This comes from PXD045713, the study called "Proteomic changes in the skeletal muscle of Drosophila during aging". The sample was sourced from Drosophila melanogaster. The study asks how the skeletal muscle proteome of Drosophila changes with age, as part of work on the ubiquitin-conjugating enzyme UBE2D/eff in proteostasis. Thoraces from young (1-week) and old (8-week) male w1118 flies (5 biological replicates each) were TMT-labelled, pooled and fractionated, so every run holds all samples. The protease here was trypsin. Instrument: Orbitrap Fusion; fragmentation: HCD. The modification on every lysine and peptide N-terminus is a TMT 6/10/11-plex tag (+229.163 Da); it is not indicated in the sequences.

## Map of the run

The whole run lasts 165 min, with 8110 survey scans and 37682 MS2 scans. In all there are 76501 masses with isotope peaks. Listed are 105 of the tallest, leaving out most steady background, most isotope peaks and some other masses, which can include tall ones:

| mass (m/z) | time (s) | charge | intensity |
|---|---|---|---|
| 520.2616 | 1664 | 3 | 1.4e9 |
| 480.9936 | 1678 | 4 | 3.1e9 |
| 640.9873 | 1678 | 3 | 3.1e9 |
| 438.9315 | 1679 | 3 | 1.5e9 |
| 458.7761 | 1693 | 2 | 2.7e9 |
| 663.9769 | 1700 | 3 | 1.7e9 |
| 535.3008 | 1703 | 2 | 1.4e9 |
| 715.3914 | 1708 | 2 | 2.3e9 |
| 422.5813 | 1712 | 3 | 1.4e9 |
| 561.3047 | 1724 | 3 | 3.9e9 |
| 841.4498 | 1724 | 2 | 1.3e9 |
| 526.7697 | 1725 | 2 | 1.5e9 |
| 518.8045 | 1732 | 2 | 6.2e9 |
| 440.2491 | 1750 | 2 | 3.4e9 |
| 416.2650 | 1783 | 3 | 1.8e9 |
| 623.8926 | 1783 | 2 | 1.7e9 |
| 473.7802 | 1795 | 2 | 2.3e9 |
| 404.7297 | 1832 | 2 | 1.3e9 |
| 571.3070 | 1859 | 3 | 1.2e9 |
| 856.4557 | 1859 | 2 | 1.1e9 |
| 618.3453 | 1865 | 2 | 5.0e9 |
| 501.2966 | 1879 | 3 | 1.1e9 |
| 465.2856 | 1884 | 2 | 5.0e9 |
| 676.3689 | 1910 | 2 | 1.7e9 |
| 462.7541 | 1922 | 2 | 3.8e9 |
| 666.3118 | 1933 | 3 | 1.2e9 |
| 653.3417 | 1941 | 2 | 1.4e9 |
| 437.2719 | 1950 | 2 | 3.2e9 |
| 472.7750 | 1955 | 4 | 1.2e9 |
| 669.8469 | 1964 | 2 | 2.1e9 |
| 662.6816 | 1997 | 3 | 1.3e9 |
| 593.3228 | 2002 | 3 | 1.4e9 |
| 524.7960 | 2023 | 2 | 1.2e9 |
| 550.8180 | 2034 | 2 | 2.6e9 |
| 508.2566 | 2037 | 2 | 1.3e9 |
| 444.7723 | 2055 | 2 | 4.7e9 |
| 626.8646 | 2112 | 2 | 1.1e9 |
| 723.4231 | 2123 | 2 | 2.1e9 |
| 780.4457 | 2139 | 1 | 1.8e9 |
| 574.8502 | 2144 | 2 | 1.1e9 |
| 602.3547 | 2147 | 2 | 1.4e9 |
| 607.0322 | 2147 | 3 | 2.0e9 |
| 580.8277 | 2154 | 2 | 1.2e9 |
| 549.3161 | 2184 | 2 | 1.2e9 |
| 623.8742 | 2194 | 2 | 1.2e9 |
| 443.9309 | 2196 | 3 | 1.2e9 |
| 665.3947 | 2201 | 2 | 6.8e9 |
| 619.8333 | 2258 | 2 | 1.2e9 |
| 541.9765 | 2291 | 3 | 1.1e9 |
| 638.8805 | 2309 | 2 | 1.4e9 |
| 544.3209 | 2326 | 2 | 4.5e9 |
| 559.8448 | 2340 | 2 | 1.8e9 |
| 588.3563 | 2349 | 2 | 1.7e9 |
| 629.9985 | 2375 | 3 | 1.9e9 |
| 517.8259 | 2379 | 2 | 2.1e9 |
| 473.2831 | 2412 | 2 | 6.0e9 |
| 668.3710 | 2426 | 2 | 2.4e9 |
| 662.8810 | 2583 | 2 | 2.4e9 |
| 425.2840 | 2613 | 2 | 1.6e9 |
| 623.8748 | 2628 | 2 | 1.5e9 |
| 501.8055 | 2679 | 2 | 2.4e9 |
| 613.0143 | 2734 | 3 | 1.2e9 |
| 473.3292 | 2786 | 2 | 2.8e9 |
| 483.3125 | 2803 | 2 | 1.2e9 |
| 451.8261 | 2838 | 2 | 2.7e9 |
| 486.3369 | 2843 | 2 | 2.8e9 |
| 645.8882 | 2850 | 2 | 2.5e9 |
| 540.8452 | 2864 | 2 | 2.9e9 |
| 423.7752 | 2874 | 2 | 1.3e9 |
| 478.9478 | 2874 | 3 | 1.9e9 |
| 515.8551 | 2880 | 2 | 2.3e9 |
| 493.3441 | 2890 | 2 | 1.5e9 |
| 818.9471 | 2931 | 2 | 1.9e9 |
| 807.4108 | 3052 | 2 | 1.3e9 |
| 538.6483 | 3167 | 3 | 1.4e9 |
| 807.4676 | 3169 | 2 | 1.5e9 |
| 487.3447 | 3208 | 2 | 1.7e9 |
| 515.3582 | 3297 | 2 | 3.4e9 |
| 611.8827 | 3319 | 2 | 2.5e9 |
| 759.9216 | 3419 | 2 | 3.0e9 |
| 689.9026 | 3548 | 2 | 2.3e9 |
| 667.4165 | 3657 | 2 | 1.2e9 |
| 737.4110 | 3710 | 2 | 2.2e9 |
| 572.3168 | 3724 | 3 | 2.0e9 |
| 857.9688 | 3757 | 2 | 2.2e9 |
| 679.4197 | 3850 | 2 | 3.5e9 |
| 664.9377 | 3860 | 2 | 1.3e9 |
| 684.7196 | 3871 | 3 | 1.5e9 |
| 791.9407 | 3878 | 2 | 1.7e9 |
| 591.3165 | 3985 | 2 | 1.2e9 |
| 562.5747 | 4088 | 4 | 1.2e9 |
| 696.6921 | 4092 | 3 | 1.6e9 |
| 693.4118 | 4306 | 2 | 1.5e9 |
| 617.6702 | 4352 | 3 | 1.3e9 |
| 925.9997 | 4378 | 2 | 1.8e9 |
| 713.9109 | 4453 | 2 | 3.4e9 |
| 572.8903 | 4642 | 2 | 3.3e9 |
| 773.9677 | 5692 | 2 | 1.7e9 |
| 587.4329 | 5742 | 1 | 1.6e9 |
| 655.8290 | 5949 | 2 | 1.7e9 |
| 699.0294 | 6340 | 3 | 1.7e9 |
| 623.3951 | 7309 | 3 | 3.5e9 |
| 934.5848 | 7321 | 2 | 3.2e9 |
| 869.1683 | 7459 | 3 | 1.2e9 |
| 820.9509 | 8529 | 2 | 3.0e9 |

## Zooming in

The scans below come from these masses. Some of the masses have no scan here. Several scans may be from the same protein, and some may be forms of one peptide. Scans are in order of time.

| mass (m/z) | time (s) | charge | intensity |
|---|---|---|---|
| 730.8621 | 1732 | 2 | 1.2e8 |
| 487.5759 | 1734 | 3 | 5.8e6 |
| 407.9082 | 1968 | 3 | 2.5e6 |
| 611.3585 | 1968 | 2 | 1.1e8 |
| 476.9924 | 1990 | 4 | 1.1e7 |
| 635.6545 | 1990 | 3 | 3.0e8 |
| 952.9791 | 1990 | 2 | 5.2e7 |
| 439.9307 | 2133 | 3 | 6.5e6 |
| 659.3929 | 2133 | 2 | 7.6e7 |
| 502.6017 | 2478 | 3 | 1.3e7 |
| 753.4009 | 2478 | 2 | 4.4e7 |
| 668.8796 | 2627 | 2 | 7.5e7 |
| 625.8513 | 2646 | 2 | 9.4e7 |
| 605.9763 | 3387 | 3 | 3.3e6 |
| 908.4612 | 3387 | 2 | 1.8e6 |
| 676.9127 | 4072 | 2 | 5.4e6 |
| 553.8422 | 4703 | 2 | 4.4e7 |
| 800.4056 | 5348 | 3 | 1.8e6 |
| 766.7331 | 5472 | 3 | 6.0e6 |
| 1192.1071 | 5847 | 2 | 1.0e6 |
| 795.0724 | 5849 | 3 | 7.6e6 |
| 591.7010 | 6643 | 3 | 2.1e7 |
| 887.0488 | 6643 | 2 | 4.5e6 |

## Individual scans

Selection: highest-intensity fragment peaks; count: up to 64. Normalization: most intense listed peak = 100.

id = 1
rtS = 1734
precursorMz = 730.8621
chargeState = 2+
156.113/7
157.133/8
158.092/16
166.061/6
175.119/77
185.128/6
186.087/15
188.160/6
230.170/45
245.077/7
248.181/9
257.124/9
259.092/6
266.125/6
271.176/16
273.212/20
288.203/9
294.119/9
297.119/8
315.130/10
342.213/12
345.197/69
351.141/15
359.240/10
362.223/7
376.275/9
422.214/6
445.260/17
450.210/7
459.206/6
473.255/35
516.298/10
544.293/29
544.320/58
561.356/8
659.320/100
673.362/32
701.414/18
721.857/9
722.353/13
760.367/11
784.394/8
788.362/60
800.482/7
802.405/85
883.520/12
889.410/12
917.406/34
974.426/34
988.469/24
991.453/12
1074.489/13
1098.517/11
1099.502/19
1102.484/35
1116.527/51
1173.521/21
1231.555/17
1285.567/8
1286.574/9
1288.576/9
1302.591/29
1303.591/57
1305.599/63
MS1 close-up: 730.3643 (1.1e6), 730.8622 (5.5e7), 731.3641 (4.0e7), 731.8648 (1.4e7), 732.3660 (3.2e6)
Peptide call: DQADEEGQALR
Probability: 99%
Competing matches: none in contention
Ions assigned:
- y1, 175.119
- y2, 288.203
- y3, 359.240
- y5, 544.320
- y6, 673.362
- y7, 802.405
- y9, 988.469
- y10, 1116.527
- b1, 345.197
- b2, 473.255
- b3, 544.293
- b4, 659.320
- b5, 788.362
- b6, 917.406
- b7, 974.426
- b8, 1102.484
- b9, 1173.521
- y1-NH3, 158.092
- y2-NH3, 271.176
- y3-NH3, 342.213
- y7-H2O, 784.394
- y8-H2O(2+), 450.210
- y10-H2O, 1098.517
- y10-NH3, 1099.502
- a2, 445.260
- a3, 516.298
- a5, 760.367
- a6, 889.410
- a8, 1074.489
- prec-H2O(2+), 721.857
- prec-NH3(2+), 722.353
- AL-CO internal, 157.133
- AL internal, 185.128
- GQ internal, 186.087
- DE internal, 245.077
- GQA internal, 257.124
- EE internal, 259.092
- QAD internal, 315.130
- intact tag, 230.170

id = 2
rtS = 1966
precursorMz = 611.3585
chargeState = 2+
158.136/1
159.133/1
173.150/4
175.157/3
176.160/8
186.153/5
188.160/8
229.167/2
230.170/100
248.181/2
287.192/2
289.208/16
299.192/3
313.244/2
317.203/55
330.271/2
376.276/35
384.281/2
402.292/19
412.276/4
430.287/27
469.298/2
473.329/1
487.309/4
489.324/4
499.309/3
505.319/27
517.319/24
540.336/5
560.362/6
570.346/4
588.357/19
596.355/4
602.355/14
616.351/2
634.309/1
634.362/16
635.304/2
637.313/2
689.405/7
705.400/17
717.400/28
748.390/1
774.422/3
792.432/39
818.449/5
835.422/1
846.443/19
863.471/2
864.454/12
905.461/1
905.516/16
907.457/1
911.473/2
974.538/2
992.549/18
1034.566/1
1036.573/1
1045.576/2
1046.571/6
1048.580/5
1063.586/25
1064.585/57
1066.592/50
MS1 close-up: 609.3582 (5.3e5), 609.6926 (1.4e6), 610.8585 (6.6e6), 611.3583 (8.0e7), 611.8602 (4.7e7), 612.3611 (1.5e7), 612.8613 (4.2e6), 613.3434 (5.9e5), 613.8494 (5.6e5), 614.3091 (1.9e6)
Peptide call: SISAEEK
Probability: 99%
Competing matches: none in contention
Ions assigned:
- y1, 376.276
- y2, 505.319
- y3, 634.362
- y4, 705.400
- y5, 792.432
- y6, 905.516
- b1, 317.203
- b2, 430.287
- b3, 517.319
- b4, 588.357
- b5, 717.400
- b6, 846.443
- y2-H2O, 487.309
- y3-H2O, 616.351
- y5-H2O, 774.422
- b2-H2O, 412.276
- b3-H2O, 499.309
- b4-H2O, 570.346
- a1, 289.208
- a2, 402.292
- a3, 489.324
- a4, 560.362
- a5, 689.405
- a6, 818.449
- prec-H2O(2+), 602.355
- intact tag, 230.170

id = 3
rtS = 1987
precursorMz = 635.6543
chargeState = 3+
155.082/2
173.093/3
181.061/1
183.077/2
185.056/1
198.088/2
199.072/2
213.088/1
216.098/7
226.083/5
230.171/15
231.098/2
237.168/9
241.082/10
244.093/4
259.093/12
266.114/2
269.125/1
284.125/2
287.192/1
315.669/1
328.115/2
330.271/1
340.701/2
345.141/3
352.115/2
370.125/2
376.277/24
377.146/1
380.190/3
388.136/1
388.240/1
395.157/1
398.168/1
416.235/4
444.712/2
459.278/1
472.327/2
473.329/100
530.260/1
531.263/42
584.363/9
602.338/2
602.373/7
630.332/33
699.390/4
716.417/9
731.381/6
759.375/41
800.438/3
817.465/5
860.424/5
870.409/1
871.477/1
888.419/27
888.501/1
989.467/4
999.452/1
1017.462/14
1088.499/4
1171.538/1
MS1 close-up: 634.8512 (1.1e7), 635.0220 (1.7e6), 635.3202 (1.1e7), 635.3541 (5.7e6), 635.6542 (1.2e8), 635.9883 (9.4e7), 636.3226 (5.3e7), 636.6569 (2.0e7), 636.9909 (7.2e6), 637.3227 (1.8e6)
Peptide call: GEDVEEEATNEPK
Probability: 99%
Competing matches: none in contention
Ions assigned:
- y1, 376.277
- y2, 473.329
- y2(2+), 237.168
- y3, 602.373
- y4, 716.417
- y5, 817.465
- y6, 888.501
- b1, 287.192
- b2, 416.235
- b3, 531.263
- b4, 630.332
- b5, 759.375
- b6, 888.419
- b7, 1017.462
- b8, 1088.499
- y3-H2O, 584.363
- y4-NH3, 699.390
- y5-NH3, 800.438
- y6-NH3, 871.477
- b6-H2O, 870.409
- b7-H2O, 999.452
- b9-H2O, 1171.538
- a2, 388.240
- a4, 602.338
- a5, 731.381
- a6, 860.424
- a7, 989.467
- AT-H2O internal, 155.082
- AT internal, 173.093
- TN-H2O internal, 198.088
- TN internal, 216.098
- NE-H2O internal, 226.083
- EE-CO internal, 231.098
- EE-H2O internal, 241.082
- NE internal, 244.093
- EE internal, 259.093
- TNE internal, 345.141
- EEE-H2O internal, 370.125
- EEE internal, 388.136
- intact tag, 230.171

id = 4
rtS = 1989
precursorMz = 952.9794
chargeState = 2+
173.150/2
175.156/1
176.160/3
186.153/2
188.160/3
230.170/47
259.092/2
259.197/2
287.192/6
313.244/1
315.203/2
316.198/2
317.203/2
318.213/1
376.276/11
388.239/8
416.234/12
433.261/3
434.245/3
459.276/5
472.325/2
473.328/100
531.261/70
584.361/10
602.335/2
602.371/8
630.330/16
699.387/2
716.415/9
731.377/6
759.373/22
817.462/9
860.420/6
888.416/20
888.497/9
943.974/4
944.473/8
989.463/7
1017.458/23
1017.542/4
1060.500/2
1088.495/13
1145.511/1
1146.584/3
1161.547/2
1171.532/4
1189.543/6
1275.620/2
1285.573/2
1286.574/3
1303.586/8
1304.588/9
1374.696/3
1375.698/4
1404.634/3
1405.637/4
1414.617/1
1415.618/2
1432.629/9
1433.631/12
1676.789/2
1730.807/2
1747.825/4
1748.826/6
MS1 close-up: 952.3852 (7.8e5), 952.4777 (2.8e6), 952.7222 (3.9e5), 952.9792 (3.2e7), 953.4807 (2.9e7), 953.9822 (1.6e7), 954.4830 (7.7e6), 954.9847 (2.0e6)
Same neutral mass as scan 3, at another charge and at about the same time. The peaks in common include scan 3's b7, b8, y1, y2, y3, y4, y5 and y6.
Peptide call: GEDVEEEATNEPK
Probability: 99%
Competing matches: none in contention
Ions assigned:
- y1, 376.276
- y2, 473.328
- y3, 602.371
- y4, 716.415
- y5, 817.462
- y6, 888.497
- y7, 1017.542
- y8, 1146.584
- y9, 1275.620
- y10, 1374.696
- b1, 287.192
- b2, 416.234
- b3, 531.261
- b4, 630.330
- b5, 759.373
- b6, 888.416
- b7, 1017.458
- b8, 1088.495
- b9, 1189.543
- b10, 1303.586
- b11, 1432.629
- y3-H2O, 584.361
- y4-NH3, 699.387
- b9-H2O, 1171.532
- b10-H2O, 1285.573
- b11-H2O, 1414.617
- a1, 259.197
- a2, 388.239
- a4, 602.335
- a5, 731.377
- a6, 860.420
- a7, 989.463
- a8, 1060.500
- a9, 1161.547
- a11, 1404.634
- prec-H2O(2+), 943.974
- prec-NH3(2+), 944.473
- EE internal, 259.092
- intact tag, 230.170
- b10-H2O 13C, 1286.574
- b10 13C, 1304.588
- y10 13C, 1375.698
- a11 13C, 1405.637
- b11-H2O 13C, 1415.618
- b11 13C, 1433.631

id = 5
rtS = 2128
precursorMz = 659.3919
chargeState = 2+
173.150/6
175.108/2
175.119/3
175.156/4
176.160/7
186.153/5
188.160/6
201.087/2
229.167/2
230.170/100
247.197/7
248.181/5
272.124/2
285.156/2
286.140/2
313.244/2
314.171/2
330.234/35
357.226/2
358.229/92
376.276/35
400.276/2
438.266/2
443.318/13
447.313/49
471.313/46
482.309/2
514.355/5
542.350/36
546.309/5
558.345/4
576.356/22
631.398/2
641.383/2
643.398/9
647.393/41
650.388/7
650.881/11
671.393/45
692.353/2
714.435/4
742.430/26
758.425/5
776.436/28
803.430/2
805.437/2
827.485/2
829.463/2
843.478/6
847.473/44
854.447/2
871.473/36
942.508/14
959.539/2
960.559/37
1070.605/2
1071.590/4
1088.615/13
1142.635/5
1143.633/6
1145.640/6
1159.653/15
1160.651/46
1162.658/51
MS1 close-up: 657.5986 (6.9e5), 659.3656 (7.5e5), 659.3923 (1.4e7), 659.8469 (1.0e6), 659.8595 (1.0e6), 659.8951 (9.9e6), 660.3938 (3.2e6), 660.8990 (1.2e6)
Peptide call: QLAEAEAK
Probability: 99%
Competing matches: none in contention
Ions assigned:
- y1, 376.276
- y2, 447.313
- y3, 576.356
- y4, 647.393
- y5, 776.436
- y6, 847.473
- y7, 960.559
- b1, 358.229
- b2, 471.313
- b3, 542.350
- b4, 671.393
- b5, 742.430
- b6, 871.473
- b7, 942.508
- y3-H2O, 558.345
- y5-H2O, 758.425
- y6-H2O, 829.463
- b6-NH3, 854.447
- a1, 330.234
- a2, 443.318
- a3, 514.355
- a4, 643.398
- a5, 714.435
- a6, 843.478
- prec-H2O(2+), 650.388
- prec-NH3(2+), 650.881
- AE internal, 201.087
- AEA internal, 272.124
- LAE internal, 314.171
- intact tag, 230.170

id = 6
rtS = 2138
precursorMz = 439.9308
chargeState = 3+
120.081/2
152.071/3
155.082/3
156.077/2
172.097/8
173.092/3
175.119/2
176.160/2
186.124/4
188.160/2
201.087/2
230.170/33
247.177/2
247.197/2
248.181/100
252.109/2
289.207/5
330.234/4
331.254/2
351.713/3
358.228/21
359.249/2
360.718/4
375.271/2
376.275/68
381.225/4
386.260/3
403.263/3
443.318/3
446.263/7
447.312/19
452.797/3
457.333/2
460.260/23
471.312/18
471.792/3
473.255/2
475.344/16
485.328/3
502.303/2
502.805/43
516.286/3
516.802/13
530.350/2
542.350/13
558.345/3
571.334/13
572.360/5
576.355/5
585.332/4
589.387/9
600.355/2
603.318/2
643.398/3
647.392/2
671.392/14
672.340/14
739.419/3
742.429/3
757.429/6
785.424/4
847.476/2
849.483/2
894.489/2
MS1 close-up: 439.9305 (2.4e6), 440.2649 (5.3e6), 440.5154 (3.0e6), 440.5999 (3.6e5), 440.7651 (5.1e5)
Same neutral mass as scan 5, at another charge and at about the same time. The peaks in common include that scan's b3, b4, b5, y1, y2, y3, y4 and y6.
Peptide call: QLAEAEAK
Probability: 99%
Competing matches: none in contention
Ions assigned:
- y1, 376.275
- y2, 447.312
- y3, 576.355
- y4, 647.392
- y6, 847.476
- b1, 358.228
- b2, 471.312
- b3, 542.350
- b4, 671.392
- b5, 742.429
- y1-NH3, 359.249
- y3-H2O, 558.345
- a1, 330.234
- a2, 443.318
- a4, 643.398
- intact tag, 230.170

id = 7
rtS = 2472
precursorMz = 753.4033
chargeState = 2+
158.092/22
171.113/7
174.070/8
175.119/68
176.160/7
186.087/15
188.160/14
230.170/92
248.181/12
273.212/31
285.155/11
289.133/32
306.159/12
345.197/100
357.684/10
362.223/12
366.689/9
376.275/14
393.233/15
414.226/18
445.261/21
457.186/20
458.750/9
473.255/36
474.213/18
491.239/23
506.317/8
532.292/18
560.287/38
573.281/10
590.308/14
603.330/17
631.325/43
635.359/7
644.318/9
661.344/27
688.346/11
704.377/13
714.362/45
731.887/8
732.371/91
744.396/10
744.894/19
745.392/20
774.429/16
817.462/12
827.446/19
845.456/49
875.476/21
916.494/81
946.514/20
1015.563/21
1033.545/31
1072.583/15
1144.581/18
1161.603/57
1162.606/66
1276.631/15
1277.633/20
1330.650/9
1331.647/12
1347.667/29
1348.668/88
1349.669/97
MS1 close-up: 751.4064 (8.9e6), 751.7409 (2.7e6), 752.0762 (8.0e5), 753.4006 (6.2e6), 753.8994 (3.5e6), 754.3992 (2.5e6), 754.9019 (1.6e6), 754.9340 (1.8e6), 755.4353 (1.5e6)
Peptide call: DQSATIAVGQMR
Probability: 99%
Competing matches: none in contention
Ions assigned:
- y1, 175.119
- y2, 306.159
- y4, 491.239
- y5, 590.308
- y6, 661.344
- y7, 774.429
- y8, 875.476
- y9, 946.514
- y10, 1033.545
- y11, 1161.603
- b1, 345.197
- b2, 473.255
- b3, 560.287
- b4, 631.325
- b5, 732.371
- b6, 845.456
- b7, 916.494
- b8, 1015.563
- b9, 1072.583
- y1-NH3, 158.092
- y2-NH3, 289.133
- y4-NH3, 474.213
- y5-NH3, 573.281
- y6-NH3, 644.318
- y11-NH3, 1144.581
- b5-H2O, 714.362
- b6-H2O, 827.446
- a2, 445.261
- a3, 532.292
- a4, 603.330
- a5, 704.377
- a6, 817.462
- prec-H2O(2+), 744.396
- prec-NH3(2+), 744.894
- AV internal, 171.113
- GQ internal, 186.087
- VGQ internal, 285.155
- intact tag, 230.170
- prec-NH3(2+) 13C, 745.392
- y11 13C, 1162.606

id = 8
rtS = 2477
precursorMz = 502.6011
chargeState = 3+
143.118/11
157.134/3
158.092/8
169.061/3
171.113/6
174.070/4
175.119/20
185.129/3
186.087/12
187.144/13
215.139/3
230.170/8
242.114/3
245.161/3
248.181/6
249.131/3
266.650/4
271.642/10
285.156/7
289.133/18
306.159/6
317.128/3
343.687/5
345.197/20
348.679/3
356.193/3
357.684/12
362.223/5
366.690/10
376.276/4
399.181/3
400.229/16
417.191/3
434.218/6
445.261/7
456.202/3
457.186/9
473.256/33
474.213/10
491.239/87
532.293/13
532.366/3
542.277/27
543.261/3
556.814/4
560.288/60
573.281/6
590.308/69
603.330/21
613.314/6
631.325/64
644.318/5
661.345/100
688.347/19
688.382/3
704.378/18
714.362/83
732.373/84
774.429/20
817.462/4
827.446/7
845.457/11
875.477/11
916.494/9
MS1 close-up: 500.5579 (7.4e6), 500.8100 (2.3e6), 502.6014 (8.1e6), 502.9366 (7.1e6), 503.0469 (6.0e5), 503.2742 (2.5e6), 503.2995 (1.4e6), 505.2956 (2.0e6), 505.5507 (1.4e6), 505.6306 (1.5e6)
Same neutral mass as scan 7, at another charge and at about the same time. Recurring here: scan 7's b7, y1, y2, y4, y5, y6, y7 and y8.
Peptide call: DQSATIAVGQMR
Probability: 99%
Competing matches: none in contention
Ions assigned:
- y1, 175.119
- y2, 306.159
- y3, 434.218
- y4, 491.239
- y5, 590.308
- y6, 661.345
- y7, 774.429
- y8, 875.477
- b1, 345.197
- b2, 473.256
- b3, 560.288
- b4, 631.325
- b5, 732.373
- b6, 845.457
- b7, 916.494
- y1-NH3, 158.092
- y2-NH3, 289.133
- y3-NH3, 417.191
- y4-NH3, 474.213
- y5-NH3, 573.281
- y6-NH3, 644.318
- b3-H2O, 542.277
- b3-NH3, 543.261
- b4-H2O, 613.314
- b5-H2O, 714.362
- b6-H2O, 827.446
- a2, 445.261
- a3, 532.293
- a4, 603.330
- a5, 704.378
- a6, 817.462
- AV-CO internal, 143.118
- IA-CO internal, 157.134
- AV internal, 171.113
- IA internal, 185.129
- GQ internal, 186.087
- TI-CO internal, 187.144
- TI internal, 215.139
- VGQ internal, 285.156
- GQM internal, 317.128
- AVGQ internal, 356.193
- intact tag, 230.170

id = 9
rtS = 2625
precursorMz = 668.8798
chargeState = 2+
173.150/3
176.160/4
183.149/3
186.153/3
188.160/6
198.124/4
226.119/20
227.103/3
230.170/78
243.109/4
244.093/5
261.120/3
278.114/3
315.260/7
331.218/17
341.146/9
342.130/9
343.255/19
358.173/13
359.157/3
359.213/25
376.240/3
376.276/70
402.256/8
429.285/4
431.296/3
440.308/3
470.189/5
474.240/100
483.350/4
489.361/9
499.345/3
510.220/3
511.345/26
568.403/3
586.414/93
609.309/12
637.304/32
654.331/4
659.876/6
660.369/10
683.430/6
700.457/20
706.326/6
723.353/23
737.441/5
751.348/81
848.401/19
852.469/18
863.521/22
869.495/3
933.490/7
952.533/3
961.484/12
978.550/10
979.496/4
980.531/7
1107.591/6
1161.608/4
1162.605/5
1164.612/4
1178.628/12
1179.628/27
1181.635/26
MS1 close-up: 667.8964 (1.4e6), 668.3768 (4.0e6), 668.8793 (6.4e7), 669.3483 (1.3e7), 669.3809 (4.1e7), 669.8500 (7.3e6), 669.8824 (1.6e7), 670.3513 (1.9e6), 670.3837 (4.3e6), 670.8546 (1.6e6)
Peptide call: EDYNPIK
Probability: 99%
Competing matches: none in contention
Ions assigned:
- y1, 376.276
- y2, 489.361
- y3, 586.414
- y4, 700.457
- y5, 863.521
- y6, 978.550
- b1, 359.213
- b2, 474.240
- b3, 637.304
- b4, 751.348
- b5, 848.401
- b6, 961.484
- y3-H2O, 568.403
- y4-NH3, 683.430
- a1, 331.218
- a3, 609.309
- a4, 723.353
- a6, 933.490
- prec-H2O(2+), 659.876
- prec-NH3(2+), 660.369
- YN internal, 278.114
- intact tag, 230.170

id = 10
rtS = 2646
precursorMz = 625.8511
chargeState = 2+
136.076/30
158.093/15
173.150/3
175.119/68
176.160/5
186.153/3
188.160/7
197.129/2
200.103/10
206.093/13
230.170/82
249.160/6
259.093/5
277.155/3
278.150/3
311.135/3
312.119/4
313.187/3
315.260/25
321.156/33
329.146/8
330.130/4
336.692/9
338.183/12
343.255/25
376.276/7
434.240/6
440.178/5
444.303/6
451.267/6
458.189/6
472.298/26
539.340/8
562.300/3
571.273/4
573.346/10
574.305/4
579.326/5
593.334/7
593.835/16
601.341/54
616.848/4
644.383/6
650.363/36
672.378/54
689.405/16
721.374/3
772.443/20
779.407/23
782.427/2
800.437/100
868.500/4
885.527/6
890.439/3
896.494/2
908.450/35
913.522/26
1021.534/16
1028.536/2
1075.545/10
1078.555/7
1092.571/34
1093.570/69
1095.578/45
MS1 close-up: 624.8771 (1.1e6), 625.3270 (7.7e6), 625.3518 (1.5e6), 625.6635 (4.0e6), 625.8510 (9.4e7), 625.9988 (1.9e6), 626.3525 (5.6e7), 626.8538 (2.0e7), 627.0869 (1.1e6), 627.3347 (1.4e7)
Peptide call: IEEAQIYR
Probability: 99%
Competing matches: none in contention
Ions assigned:
- y1, 175.119
- y2, 338.183
- y3, 451.267
- y4, 579.326
- y5, 650.363
- y6, 779.407
- y7, 908.450
- b1, 343.255
- b2, 472.298
- b3, 601.341
- b4, 672.378
- b5, 800.437
- b6, 913.522
- y1-NH3, 158.093
- y2-NH3, 321.156
- y3-NH3, 434.240
- y4-NH3, 562.300
- y7-H2O, 890.439
- b5-H2O, 782.427
- b6-NH3, 896.494
- a1, 315.260
- a2, 444.303
- a3, 573.346
- a4, 644.383
- a5, 772.443
- a6, 885.527
- prec-H2O(2+), 616.848
- AQ internal, 200.103
- IY-CO internal, 249.160
- EE internal, 259.093
- IY internal, 277.155
- EAQ-H2O internal, 311.135
- EEA-H2O internal, 312.119
- AQI internal, 313.187
- EAQ internal, 329.146
- EEA internal, 330.130
- EEAQ internal, 458.189
- Y immonium, 136.076
- intact tag, 230.170

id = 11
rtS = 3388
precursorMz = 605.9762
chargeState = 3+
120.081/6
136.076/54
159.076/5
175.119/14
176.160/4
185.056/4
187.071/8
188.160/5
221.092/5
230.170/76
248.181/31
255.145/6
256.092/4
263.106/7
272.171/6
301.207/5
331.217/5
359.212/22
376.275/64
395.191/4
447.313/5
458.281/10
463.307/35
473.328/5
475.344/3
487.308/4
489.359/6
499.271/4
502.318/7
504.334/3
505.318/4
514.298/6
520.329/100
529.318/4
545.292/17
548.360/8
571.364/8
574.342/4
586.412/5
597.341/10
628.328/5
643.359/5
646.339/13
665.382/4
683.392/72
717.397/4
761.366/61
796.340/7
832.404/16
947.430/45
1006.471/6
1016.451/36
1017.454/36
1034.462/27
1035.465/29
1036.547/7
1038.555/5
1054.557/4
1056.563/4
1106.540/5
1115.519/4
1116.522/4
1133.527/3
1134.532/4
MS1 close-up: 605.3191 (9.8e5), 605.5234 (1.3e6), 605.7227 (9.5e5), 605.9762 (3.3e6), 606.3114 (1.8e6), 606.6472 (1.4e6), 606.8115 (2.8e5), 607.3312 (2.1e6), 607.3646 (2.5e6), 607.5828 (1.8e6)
Peptide call: EWTDADSVYGSK
Probability: 99%
Competing matches: none in contention
Ions assigned:
- y1, 376.275
- y2, 463.307
- y3, 520.329
- y4, 683.392
- b1, 359.212
- b2, 545.292
- b3, 646.339
- b4, 761.366
- b5, 832.404
- b6, 947.430
- b7, 1034.462
- b8, 1133.527
- y3-H2O, 502.318
- y4-H2O, 665.382
- b3-H2O, 628.328
- b7-H2O, 1016.451
- b8-H2O, 1115.519
- a1, 331.217
- a7, 1006.471
- DA-CO internal, 159.076
- DA internal, 187.071
- YG internal, 221.092
- Y immonium, 136.076
- intact tag, 230.170
- b7-H2O 13C, 1017.454
- b7 13C, 1035.465
- b8-H2O 13C, 1116.522
- b8 13C, 1134.532

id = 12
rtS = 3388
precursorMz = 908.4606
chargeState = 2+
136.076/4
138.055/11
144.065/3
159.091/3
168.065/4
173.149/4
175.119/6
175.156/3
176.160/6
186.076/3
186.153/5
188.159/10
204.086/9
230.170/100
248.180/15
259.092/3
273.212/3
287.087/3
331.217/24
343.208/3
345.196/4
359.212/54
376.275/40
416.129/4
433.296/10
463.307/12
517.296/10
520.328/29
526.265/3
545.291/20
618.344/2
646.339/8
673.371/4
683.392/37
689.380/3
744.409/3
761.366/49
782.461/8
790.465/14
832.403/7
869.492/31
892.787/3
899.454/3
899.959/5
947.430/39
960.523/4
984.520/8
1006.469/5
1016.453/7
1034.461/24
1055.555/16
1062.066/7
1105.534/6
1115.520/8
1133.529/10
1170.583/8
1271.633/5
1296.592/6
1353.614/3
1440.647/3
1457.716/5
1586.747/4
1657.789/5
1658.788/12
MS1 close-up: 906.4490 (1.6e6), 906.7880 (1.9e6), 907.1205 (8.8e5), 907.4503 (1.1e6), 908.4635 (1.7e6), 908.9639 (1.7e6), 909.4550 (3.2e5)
Same neutral mass as scan 11, at another charge and at about the same time. The peaks in common include that scan's b5, b6, b7, b8, y1, y2, y3 and y4.
Peptide call: EWTDADSVYGSK
Probability: 99%
Competing matches: none in contention
Ions assigned:
- y1, 376.275
- y2, 463.307
- y3, 520.328
- y4, 683.392
- y5, 782.461
- y6, 869.492
- y7, 984.520
- y8, 1055.555
- y9, 1170.583
- y10, 1271.633
- y11, 1457.716
- b1, 359.212
- b2, 545.291
- b3, 646.339
- b4, 761.366
- b5, 832.403
- b6, 947.430
- b7, 1034.461
- b8, 1133.529
- b9, 1296.592
- b10, 1353.614
- b11, 1440.647
- b7-H2O, 1016.453
- b8-H2O, 1115.520
- a1, 331.217
- a2, 517.296
- a3, 618.344
- a7, 1006.469
- a8, 1105.534
- prec-H2O(2+), 899.454
- Y immonium, 136.076
- W immonium, 159.091
- intact tag, 230.170
- prec-H2O(2+) 13C, 899.959

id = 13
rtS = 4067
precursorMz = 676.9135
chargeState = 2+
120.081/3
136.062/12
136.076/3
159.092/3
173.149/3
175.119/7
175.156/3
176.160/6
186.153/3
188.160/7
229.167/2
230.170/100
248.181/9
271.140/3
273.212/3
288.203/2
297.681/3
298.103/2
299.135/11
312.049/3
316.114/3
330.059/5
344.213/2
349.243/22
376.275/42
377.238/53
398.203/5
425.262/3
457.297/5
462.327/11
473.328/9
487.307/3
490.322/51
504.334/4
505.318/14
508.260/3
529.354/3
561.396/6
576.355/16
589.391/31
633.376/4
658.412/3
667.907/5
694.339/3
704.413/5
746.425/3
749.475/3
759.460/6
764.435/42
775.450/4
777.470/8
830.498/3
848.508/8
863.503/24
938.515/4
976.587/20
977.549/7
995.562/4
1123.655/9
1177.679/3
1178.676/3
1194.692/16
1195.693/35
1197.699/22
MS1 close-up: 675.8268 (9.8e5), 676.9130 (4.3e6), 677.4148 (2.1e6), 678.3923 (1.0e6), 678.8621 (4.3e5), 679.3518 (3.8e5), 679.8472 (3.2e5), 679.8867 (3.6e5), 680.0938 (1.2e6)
Peptide call: FLVSTAEK
Probability: 99%
Competing matches: none in contention
Ions assigned:
- y1, 376.275
- y2, 505.318
- y3, 576.355
- y5, 764.435
- y6, 863.503
- y7, 976.587
- b1, 377.238
- b2, 490.322
- b3, 589.391
- b5, 777.470
- b6, 848.508
- b7, 977.549
- y2-H2O, 487.307
- y5-H2O, 746.425
- b4-H2O, 658.412
- b5-H2O, 759.460
- b6-H2O, 830.498
- a1, 349.243
- a2, 462.327
- a3, 561.396
- a5, 749.475
- prec-H2O(2+), 667.907
- F immonium, 120.081
- intact tag, 230.170

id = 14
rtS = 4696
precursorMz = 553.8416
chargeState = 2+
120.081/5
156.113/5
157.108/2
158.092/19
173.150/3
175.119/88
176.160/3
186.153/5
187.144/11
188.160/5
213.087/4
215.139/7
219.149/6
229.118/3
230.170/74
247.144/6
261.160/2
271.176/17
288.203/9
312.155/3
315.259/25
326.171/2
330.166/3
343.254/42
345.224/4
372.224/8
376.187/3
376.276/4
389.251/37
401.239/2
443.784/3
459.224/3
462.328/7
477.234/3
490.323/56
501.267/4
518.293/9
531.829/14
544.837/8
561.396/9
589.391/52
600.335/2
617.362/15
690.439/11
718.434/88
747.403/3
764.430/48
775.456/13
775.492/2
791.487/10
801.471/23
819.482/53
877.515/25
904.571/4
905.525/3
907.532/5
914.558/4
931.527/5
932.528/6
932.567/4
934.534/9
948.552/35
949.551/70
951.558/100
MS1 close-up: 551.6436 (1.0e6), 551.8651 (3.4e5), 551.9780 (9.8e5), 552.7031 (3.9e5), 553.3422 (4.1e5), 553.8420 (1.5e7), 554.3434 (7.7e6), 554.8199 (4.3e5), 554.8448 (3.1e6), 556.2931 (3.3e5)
Peptide call: LFVETLR
Probability: 99%
Competing matches: none in contention
Ions assigned:
- y1, 175.119
- y2, 288.203
- y3, 389.251
- y4, 518.293
- y5, 617.362
- y6, 764.430
- b1, 343.254
- b2, 490.323
- b3, 589.391
- b4, 718.434
- b5, 819.482
- b6, 932.567
- y1-H2O, 157.108
- y1-NH3, 158.092
- y2-NH3, 271.176
- y3-NH3, 372.224
- y4-NH3, 501.267
- y5-NH3, 600.335
- y6-NH3, 747.403
- b5-H2O, 801.471
- b6-H2O, 914.558
- a1, 315.259
- a2, 462.328
- a3, 561.396
- a4, 690.439
- a5, 791.487
- a6, 904.571
- prec-H2O(2+), 544.837
- TL-CO internal, 187.144
- TL internal, 215.139
- FV-CO internal, 219.149
- VE internal, 229.118
- FV internal, 247.144
- VET-H2O internal, 312.155
- VET internal, 330.166
- FVE internal, 376.187
- FVET internal, 477.234
- F immonium, 120.081
- intact tag, 230.170

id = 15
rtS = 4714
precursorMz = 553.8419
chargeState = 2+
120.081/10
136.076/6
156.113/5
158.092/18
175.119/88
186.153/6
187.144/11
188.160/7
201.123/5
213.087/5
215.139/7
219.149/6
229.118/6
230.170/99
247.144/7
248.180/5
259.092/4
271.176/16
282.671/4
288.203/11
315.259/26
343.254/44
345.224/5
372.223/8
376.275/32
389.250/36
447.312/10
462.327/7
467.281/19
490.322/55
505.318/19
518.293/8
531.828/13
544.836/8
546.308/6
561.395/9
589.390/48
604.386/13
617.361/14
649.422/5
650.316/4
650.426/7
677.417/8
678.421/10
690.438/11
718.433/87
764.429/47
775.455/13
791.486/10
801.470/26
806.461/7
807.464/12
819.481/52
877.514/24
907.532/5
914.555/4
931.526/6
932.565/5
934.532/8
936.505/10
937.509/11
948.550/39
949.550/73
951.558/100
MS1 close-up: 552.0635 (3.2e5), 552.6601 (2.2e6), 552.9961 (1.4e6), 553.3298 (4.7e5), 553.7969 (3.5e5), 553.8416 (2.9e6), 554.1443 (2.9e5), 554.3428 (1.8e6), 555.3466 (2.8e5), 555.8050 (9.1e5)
The same precursor as scan 14 and at about the same time. The peaks in common include that scan's b5, b6, y1, y2, y3, y4, y5 and y6.
Peptide call: LFVETLR
Probability: 99%
Competing matches: none in contention
Ions assigned:
- y1, 175.119
- y2, 288.203
- y3, 389.250
- y4, 518.293
- y5, 617.361
- y6, 764.429
- b1, 343.254
- b2, 490.322
- b3, 589.390
- b4, 718.433
- b5, 819.481
- b6, 932.565
- y1-NH3, 158.092
- y2-NH3, 271.176
- y3-NH3, 372.223
- b5-H2O, 801.470
- b6-H2O, 914.555
- a1, 315.259
- a2, 462.327
- a3, 561.395
- a4, 690.438
- a5, 791.486
- prec-H2O(2+), 544.836
- TL-CO internal, 187.144
- VE-CO internal, 201.123
- TL internal, 215.139
- FV-CO internal, 219.149
- VE internal, 229.118
- FV internal, 247.144
- F immonium, 120.081
- intact tag, 230.170

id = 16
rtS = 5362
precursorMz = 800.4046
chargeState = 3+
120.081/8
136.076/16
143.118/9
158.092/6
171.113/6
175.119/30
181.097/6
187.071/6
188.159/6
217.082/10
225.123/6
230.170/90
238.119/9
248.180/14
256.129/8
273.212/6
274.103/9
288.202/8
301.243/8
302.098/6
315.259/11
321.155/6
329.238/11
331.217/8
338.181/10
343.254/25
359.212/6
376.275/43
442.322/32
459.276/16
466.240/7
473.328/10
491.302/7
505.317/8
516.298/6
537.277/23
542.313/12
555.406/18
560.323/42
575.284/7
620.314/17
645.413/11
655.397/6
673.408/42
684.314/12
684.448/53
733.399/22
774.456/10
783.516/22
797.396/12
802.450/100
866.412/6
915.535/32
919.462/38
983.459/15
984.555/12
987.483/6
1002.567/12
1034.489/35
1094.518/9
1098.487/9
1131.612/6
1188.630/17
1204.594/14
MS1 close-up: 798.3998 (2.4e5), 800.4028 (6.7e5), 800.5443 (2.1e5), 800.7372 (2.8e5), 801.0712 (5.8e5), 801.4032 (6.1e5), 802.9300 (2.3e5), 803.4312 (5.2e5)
Peptide call: TQTIELSEGLDGELM(ox)AQYR
Probability: 99%
Competing matches: none in contention
Ions assigned:
- y1, 175.119
- y2, 338.181
- y3, 466.240
- y4, 537.277
- y5, 684.314
- y6, 797.396
- y8, 983.459
- y9, 1098.487
- b1, 331.217
- b2, 459.276
- b3, 560.323
- b4, 673.408
- b5, 802.450
- b6, 915.535
- b7, 1002.567
- b8, 1131.612
- b9, 1188.630
- y1-NH3, 158.092
- y2-NH3, 321.155
- y5-CH4SO, 620.314
- y6-CH4SO, 733.399
- y8-CH4SO, 919.462
- y9-CH4SO, 1034.489
- y11-CH4SO, 1204.594
- b3-H2O, 542.313
- b4-H2O, 655.397
- b7-H2O, 984.555
- a4, 645.413
- a5, 774.456
- GL-CO internal, 143.118
- GL internal, 171.113
- EG internal, 187.071
- SE internal, 217.082
- SEG internal, 274.103
- DGE internal, 302.098
- Y immonium, 136.076
- intact tag, 230.170

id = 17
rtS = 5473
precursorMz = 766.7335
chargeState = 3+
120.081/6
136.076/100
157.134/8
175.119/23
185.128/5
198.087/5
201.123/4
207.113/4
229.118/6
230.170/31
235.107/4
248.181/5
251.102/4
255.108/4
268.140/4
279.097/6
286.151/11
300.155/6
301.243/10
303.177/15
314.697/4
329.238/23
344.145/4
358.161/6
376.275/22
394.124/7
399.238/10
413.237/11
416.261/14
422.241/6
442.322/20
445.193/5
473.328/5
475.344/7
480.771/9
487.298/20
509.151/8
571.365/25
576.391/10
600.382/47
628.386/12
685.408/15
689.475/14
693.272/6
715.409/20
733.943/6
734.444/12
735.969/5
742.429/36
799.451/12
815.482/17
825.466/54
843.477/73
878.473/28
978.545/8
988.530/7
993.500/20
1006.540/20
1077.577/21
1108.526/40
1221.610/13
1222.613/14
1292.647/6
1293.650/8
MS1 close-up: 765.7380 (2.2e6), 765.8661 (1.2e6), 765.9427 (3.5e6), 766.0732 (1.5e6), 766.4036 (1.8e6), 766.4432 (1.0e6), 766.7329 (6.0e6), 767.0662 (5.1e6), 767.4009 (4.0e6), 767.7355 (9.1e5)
Peptide call: VIEGGGTYAIDDYDLAIQR
Probability: 99%
Competing matches: none in contention
Ions assigned:
- y1, 175.119
- y2, 303.177
- y3, 416.261
- y4, 487.298
- y5, 600.382
- y6, 715.409
- y7, 878.473
- y8, 993.500
- y9, 1108.526
- y10, 1221.610
- y11, 1292.647
- b1, 329.238
- b2, 442.322
- b3, 571.365
- b4, 628.386
- b5, 685.408
- b6, 742.429
- b7, 843.477
- b8, 1006.540
- b9, 1077.577
- y2-NH3, 286.151
- y3-NH3, 399.238
- b7-H2O, 825.466
- b8-H2O, 988.530
- a1, 301.243
- a7, 815.482
- a8, 978.545
- AI-CO internal, 157.134
- AI internal, 185.128
- ID-CO internal, 201.123
- YA-CO internal, 207.113
- ID internal, 229.118
- YA internal, 235.107
- DY-CO internal, 251.102
- DY internal, 279.097
- IEG internal, 300.155
- IDD internal, 344.145
- DDY internal, 394.124
- DLAI internal, 413.237
- DDYD internal, 509.151
- Y immonium, 136.076
- intact tag, 230.170
- y10 13C, 1222.613
- y11 13C, 1293.650

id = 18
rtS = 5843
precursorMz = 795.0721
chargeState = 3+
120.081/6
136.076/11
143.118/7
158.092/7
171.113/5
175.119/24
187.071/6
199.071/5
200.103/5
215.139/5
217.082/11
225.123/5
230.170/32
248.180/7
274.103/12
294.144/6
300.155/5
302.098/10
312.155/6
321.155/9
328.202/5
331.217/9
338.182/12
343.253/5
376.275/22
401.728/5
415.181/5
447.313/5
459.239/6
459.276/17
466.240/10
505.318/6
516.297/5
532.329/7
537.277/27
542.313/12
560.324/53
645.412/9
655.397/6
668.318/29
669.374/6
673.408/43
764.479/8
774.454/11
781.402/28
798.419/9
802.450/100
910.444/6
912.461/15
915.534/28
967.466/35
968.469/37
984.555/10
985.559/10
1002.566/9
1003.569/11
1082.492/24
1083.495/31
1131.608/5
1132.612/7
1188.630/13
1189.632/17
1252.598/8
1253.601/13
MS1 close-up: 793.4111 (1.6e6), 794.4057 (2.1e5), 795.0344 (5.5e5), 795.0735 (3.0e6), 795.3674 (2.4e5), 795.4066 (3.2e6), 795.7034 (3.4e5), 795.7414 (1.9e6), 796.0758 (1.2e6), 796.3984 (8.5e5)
Compared with scan 16, the neutral mass is about 16.00 Da lighter. Recurring here: scan 16's b6, b7, b8, b9, y1, y2, y3 and y4. Shifted by that mass: that scan's y5 to 668.318, y6 to 781.402, y8 to 967.466, y9 to 1082.492.
Peptide call: TQTIELSEGLDGELMAQYR
Probability: 99%
Competing matches: none in contention
Ions assigned:
- y1, 175.119
- y2, 338.182
- y3, 466.240
- y4, 537.277
- y5, 668.318
- y6, 781.402
- y7, 910.444
- y8, 967.466
- y9, 1082.492
- y11, 1252.598
- b1, 331.217
- b2, 459.276
- b3, 560.324
- b4, 673.408
- b5, 802.450
- b6, 915.534
- b7, 1002.566
- b8, 1131.608
- b9, 1188.630
- y1-NH3, 158.092
- y2-NH3, 321.155
- b3-H2O, 542.313
- b4-H2O, 655.397
- b7-H2O, 984.555
- a3, 532.329
- a4, 645.412
- a5, 774.454
- GL-CO internal, 143.118
- GL internal, 171.113
- EG internal, 187.071
- SE-H2O internal, 199.071
- AQ internal, 200.103
- TI internal, 215.139
- SE internal, 217.082
- SEG internal, 274.103
- EGL internal, 300.155
- DGE internal, 302.098
- EGLD internal, 415.181
- Y immonium, 136.076
- intact tag, 230.170
- y8 13C, 968.469
- b7-H2O 13C, 985.559
- b7 13C, 1003.569
- y9 13C, 1083.495
- b8 13C, 1132.612
- b9 13C, 1189.632

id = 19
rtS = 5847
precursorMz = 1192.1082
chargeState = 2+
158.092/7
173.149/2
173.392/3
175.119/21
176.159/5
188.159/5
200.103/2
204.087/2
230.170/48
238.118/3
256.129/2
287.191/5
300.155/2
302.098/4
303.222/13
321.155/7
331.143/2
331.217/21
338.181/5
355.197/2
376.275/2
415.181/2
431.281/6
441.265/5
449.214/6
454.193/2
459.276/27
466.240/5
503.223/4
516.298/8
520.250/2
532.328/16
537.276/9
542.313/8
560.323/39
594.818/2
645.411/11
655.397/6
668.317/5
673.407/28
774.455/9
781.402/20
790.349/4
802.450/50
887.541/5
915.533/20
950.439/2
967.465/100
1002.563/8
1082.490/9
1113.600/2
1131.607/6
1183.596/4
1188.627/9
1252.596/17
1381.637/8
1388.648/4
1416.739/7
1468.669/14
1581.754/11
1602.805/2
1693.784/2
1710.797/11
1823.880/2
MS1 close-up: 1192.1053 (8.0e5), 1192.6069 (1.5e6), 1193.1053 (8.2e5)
Same neutral mass as scan 18, at another charge and at about the same time. Recurring here: scan 18's y2, y3, y4, y5, y6, y8, y9 and y11.
Peptide call: TQTIELSEGLDGELMAQYR
Probability: 99%
Competing matches: none in contention
Ions assigned:
- y1, 175.119
- y2, 338.181
- y3, 466.240
- y4, 537.276
- y5, 668.317
- y6, 781.402
- y8, 967.465
- y9, 1082.490
- y11, 1252.596
- y12, 1381.637
- y13, 1468.669
- y14, 1581.754
- y15, 1710.797
- y16, 1823.880
- b1, 331.217
- b2, 459.276
- b3, 560.323
- b4, 673.407
- b5, 802.450
- b6, 915.533
- b7, 1002.563
- b8, 1131.607
- b9, 1188.627
- b11, 1416.739
- b13, 1602.805
- y1-NH3, 158.092
- y2-NH3, 321.155
- y3-NH3, 449.214
- y4-NH3, 520.250
- y8-NH3, 950.439
- y15-NH3, 1693.784
- b2-H2O, 441.265
- b3-H2O, 542.313
- b4-H2O, 655.397
- b8-H2O, 1113.600
- a1, 303.222
- a2, 431.281
- a3, 532.328
- a4, 645.411
- a5, 774.455
- a6, 887.541
- prec-NH3(2+), 1183.596
- AQ internal, 200.103
- EGL internal, 300.155
- DGE internal, 302.098
- MAQ internal, 331.143
- EGLD internal, 415.181
- intact tag, 230.170

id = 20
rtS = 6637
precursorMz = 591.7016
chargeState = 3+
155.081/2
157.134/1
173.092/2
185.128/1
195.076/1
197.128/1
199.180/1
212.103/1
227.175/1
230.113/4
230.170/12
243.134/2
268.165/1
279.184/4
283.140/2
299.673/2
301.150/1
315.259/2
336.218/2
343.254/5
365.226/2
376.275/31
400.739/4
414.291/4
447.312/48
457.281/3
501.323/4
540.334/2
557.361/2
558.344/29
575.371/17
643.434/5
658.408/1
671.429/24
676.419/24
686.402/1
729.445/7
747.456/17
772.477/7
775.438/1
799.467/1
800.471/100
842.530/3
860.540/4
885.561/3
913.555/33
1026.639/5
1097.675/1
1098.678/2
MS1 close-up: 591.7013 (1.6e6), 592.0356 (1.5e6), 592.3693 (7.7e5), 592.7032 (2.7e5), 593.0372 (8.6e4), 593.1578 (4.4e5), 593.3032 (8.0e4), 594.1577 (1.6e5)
Peptide call: LASGLEILATQAK
Probability: 99%
Competing matches: none in contention
Ions assigned:
- y1, 376.275
- y2, 447.312
- y3, 575.371
- y4, 676.419
- y5, 747.456
- y6, 860.540
- b1, 343.254
- b2, 414.291
- b3, 501.323
- b4, 558.344
- b5, 671.429
- b6, 800.471
- b7, 913.555
- b8, 1026.639
- b9, 1097.675
- y3-H2O, 557.361
- y4-H2O, 658.408
- y5-H2O, 729.445
- y5-H2O(2+), 365.226
- y6-H2O, 842.530
- b4-H2O, 540.334
- a1, 315.259
- a5, 643.434
- a6, 772.477
- a7, 885.561
- AT-H2O internal, 155.081
- LA-CO internal, 157.134
- AT internal, 173.092
- LA internal, 185.128
- IL-CO internal, 199.180
- TQ-H2O internal, 212.103
- IL internal, 227.175
- TQ internal, 230.113
- LE internal, 243.134
- ATQ-H2O internal, 283.140
- ATQ internal, 301.150
- intact tag, 230.170
- b9 13C, 1098.678

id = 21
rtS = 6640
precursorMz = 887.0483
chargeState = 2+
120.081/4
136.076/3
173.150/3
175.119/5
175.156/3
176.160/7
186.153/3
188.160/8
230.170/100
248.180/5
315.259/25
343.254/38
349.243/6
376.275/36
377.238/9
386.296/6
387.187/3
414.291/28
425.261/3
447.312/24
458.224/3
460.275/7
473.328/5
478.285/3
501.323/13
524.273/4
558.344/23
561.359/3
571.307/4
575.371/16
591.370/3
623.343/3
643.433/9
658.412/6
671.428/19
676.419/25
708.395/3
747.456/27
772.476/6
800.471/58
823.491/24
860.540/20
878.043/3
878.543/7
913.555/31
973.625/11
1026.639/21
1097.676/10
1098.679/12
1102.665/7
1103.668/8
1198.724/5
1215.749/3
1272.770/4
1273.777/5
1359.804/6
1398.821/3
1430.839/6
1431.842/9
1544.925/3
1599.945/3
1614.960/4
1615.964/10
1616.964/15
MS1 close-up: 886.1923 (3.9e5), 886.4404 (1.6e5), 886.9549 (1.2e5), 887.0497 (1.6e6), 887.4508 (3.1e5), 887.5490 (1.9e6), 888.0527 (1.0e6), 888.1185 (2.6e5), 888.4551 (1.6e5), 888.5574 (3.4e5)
The same neutral mass as scan 20, in a different charge state and at about the same time. The peaks in common include scan 20's b8, b9, y1, y2, y3, y4, y5 and y6.
Peptide call: LASGLEILATQAK
Probability: 99%
Competing matches: none in contention
Ions assigned:
- y1, 376.275
- y2, 447.312
- y3, 575.371
- y4, 676.419
- y5, 747.456
- y6, 860.540
- y7, 973.625
- y8, 1102.665
- y9, 1215.749
- y10, 1272.770
- y11, 1359.804
- y12, 1430.839
- b1, 343.254
- b2, 414.291
- b3, 501.323
- b4, 558.344
- b5, 671.428
- b6, 800.471
- b7, 913.555
- b8, 1026.639
- b9, 1097.676
- b10, 1198.724
- y4-H2O, 658.412
- a1, 315.259
- a2, 386.296
- a3, 473.328
- a5, 643.433
- a6, 772.476
- prec-H2O(2+), 878.043
- SGLE internal, 387.187
- intact tag, 230.170
- b9 13C, 1098.679
- y8 13C, 1103.668
- y10 13C, 1273.777
- y12 13C, 1431.842

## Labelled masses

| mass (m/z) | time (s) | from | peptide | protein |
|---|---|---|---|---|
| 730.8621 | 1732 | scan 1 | DQADEEGQALR | Lmpt |
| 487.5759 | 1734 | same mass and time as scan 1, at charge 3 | DQADEEGQALR | Lmpt |
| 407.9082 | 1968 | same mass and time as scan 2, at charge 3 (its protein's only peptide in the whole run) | SISAEEK | Putative inorganic phosphate cotransporter (Q5BIE4) (rests on one peptide) |
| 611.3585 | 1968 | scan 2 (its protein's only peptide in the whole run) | SISAEEK | Putative inorganic phosphate cotransporter (Q5BIE4) (rests on one peptide) |
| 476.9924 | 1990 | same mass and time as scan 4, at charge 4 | GEDVEEEATNEPK | Lmpt |
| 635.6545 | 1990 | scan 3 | GEDVEEEATNEPK | Lmpt |
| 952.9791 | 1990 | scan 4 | GEDVEEEATNEPK | Lmpt |
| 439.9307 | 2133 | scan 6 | QLAEAEAK | Lmpt |
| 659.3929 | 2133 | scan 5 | QLAEAEAK | Lmpt |
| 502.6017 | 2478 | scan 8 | DQSATIAVGQMR | NitFhit |
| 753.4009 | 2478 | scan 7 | DQSATIAVGQMR | NitFhit |
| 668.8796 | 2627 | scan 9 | EDYNPIK | Lmpt |
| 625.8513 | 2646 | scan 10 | IEEAQIYR | NitFhit |
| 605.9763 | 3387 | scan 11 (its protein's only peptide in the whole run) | EWTDADSVYGSK | QC (rests on one peptide) |
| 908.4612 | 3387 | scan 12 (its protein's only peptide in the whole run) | EWTDADSVYGSK | QC (rests on one peptide) |
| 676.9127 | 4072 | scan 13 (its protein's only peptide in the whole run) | FLVSTAEK | SD03870p (Q9VJ61) (rests on one peptide) |
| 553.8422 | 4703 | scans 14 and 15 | LFVETLR | Lmpt |
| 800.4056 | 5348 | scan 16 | TQTIELSEGLDGELM(ox)AQYR | NitFhit |
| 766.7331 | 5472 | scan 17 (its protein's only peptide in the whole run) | VIEGGGTYAIDDYDLAIQR | rtv (rests on one peptide) |
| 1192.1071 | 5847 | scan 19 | TQTIELSEGLDGELMAQYR | NitFhit |
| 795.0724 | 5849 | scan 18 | TQTIELSEGLDGELMAQYR | NitFhit |
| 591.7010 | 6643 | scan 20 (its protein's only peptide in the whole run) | LASGLEILATQAK | ecd (rests on one peptide) |
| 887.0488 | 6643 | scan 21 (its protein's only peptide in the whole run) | LASGLEILATQAK | ecd (rests on one peptide) |

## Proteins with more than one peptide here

- Scans 1, 3, 4, 5, 6, 9, 14 and 15: 5 peptides of Limpet, isoform K (Lmpt, Q7KUQ6). These scans cover residues 122-129, 277-287, 547-553, 632-644 and 985-991 of its 2147 residues.
- Scans 7, 8, 10, 16, 18 and 19: 3 peptides of Nitrilase and fragile histidine triad fusion protein NitFhit (NitFhit, O76464). These scans cover residues 30-41, 82-100 and 446-453 of its 460 residues.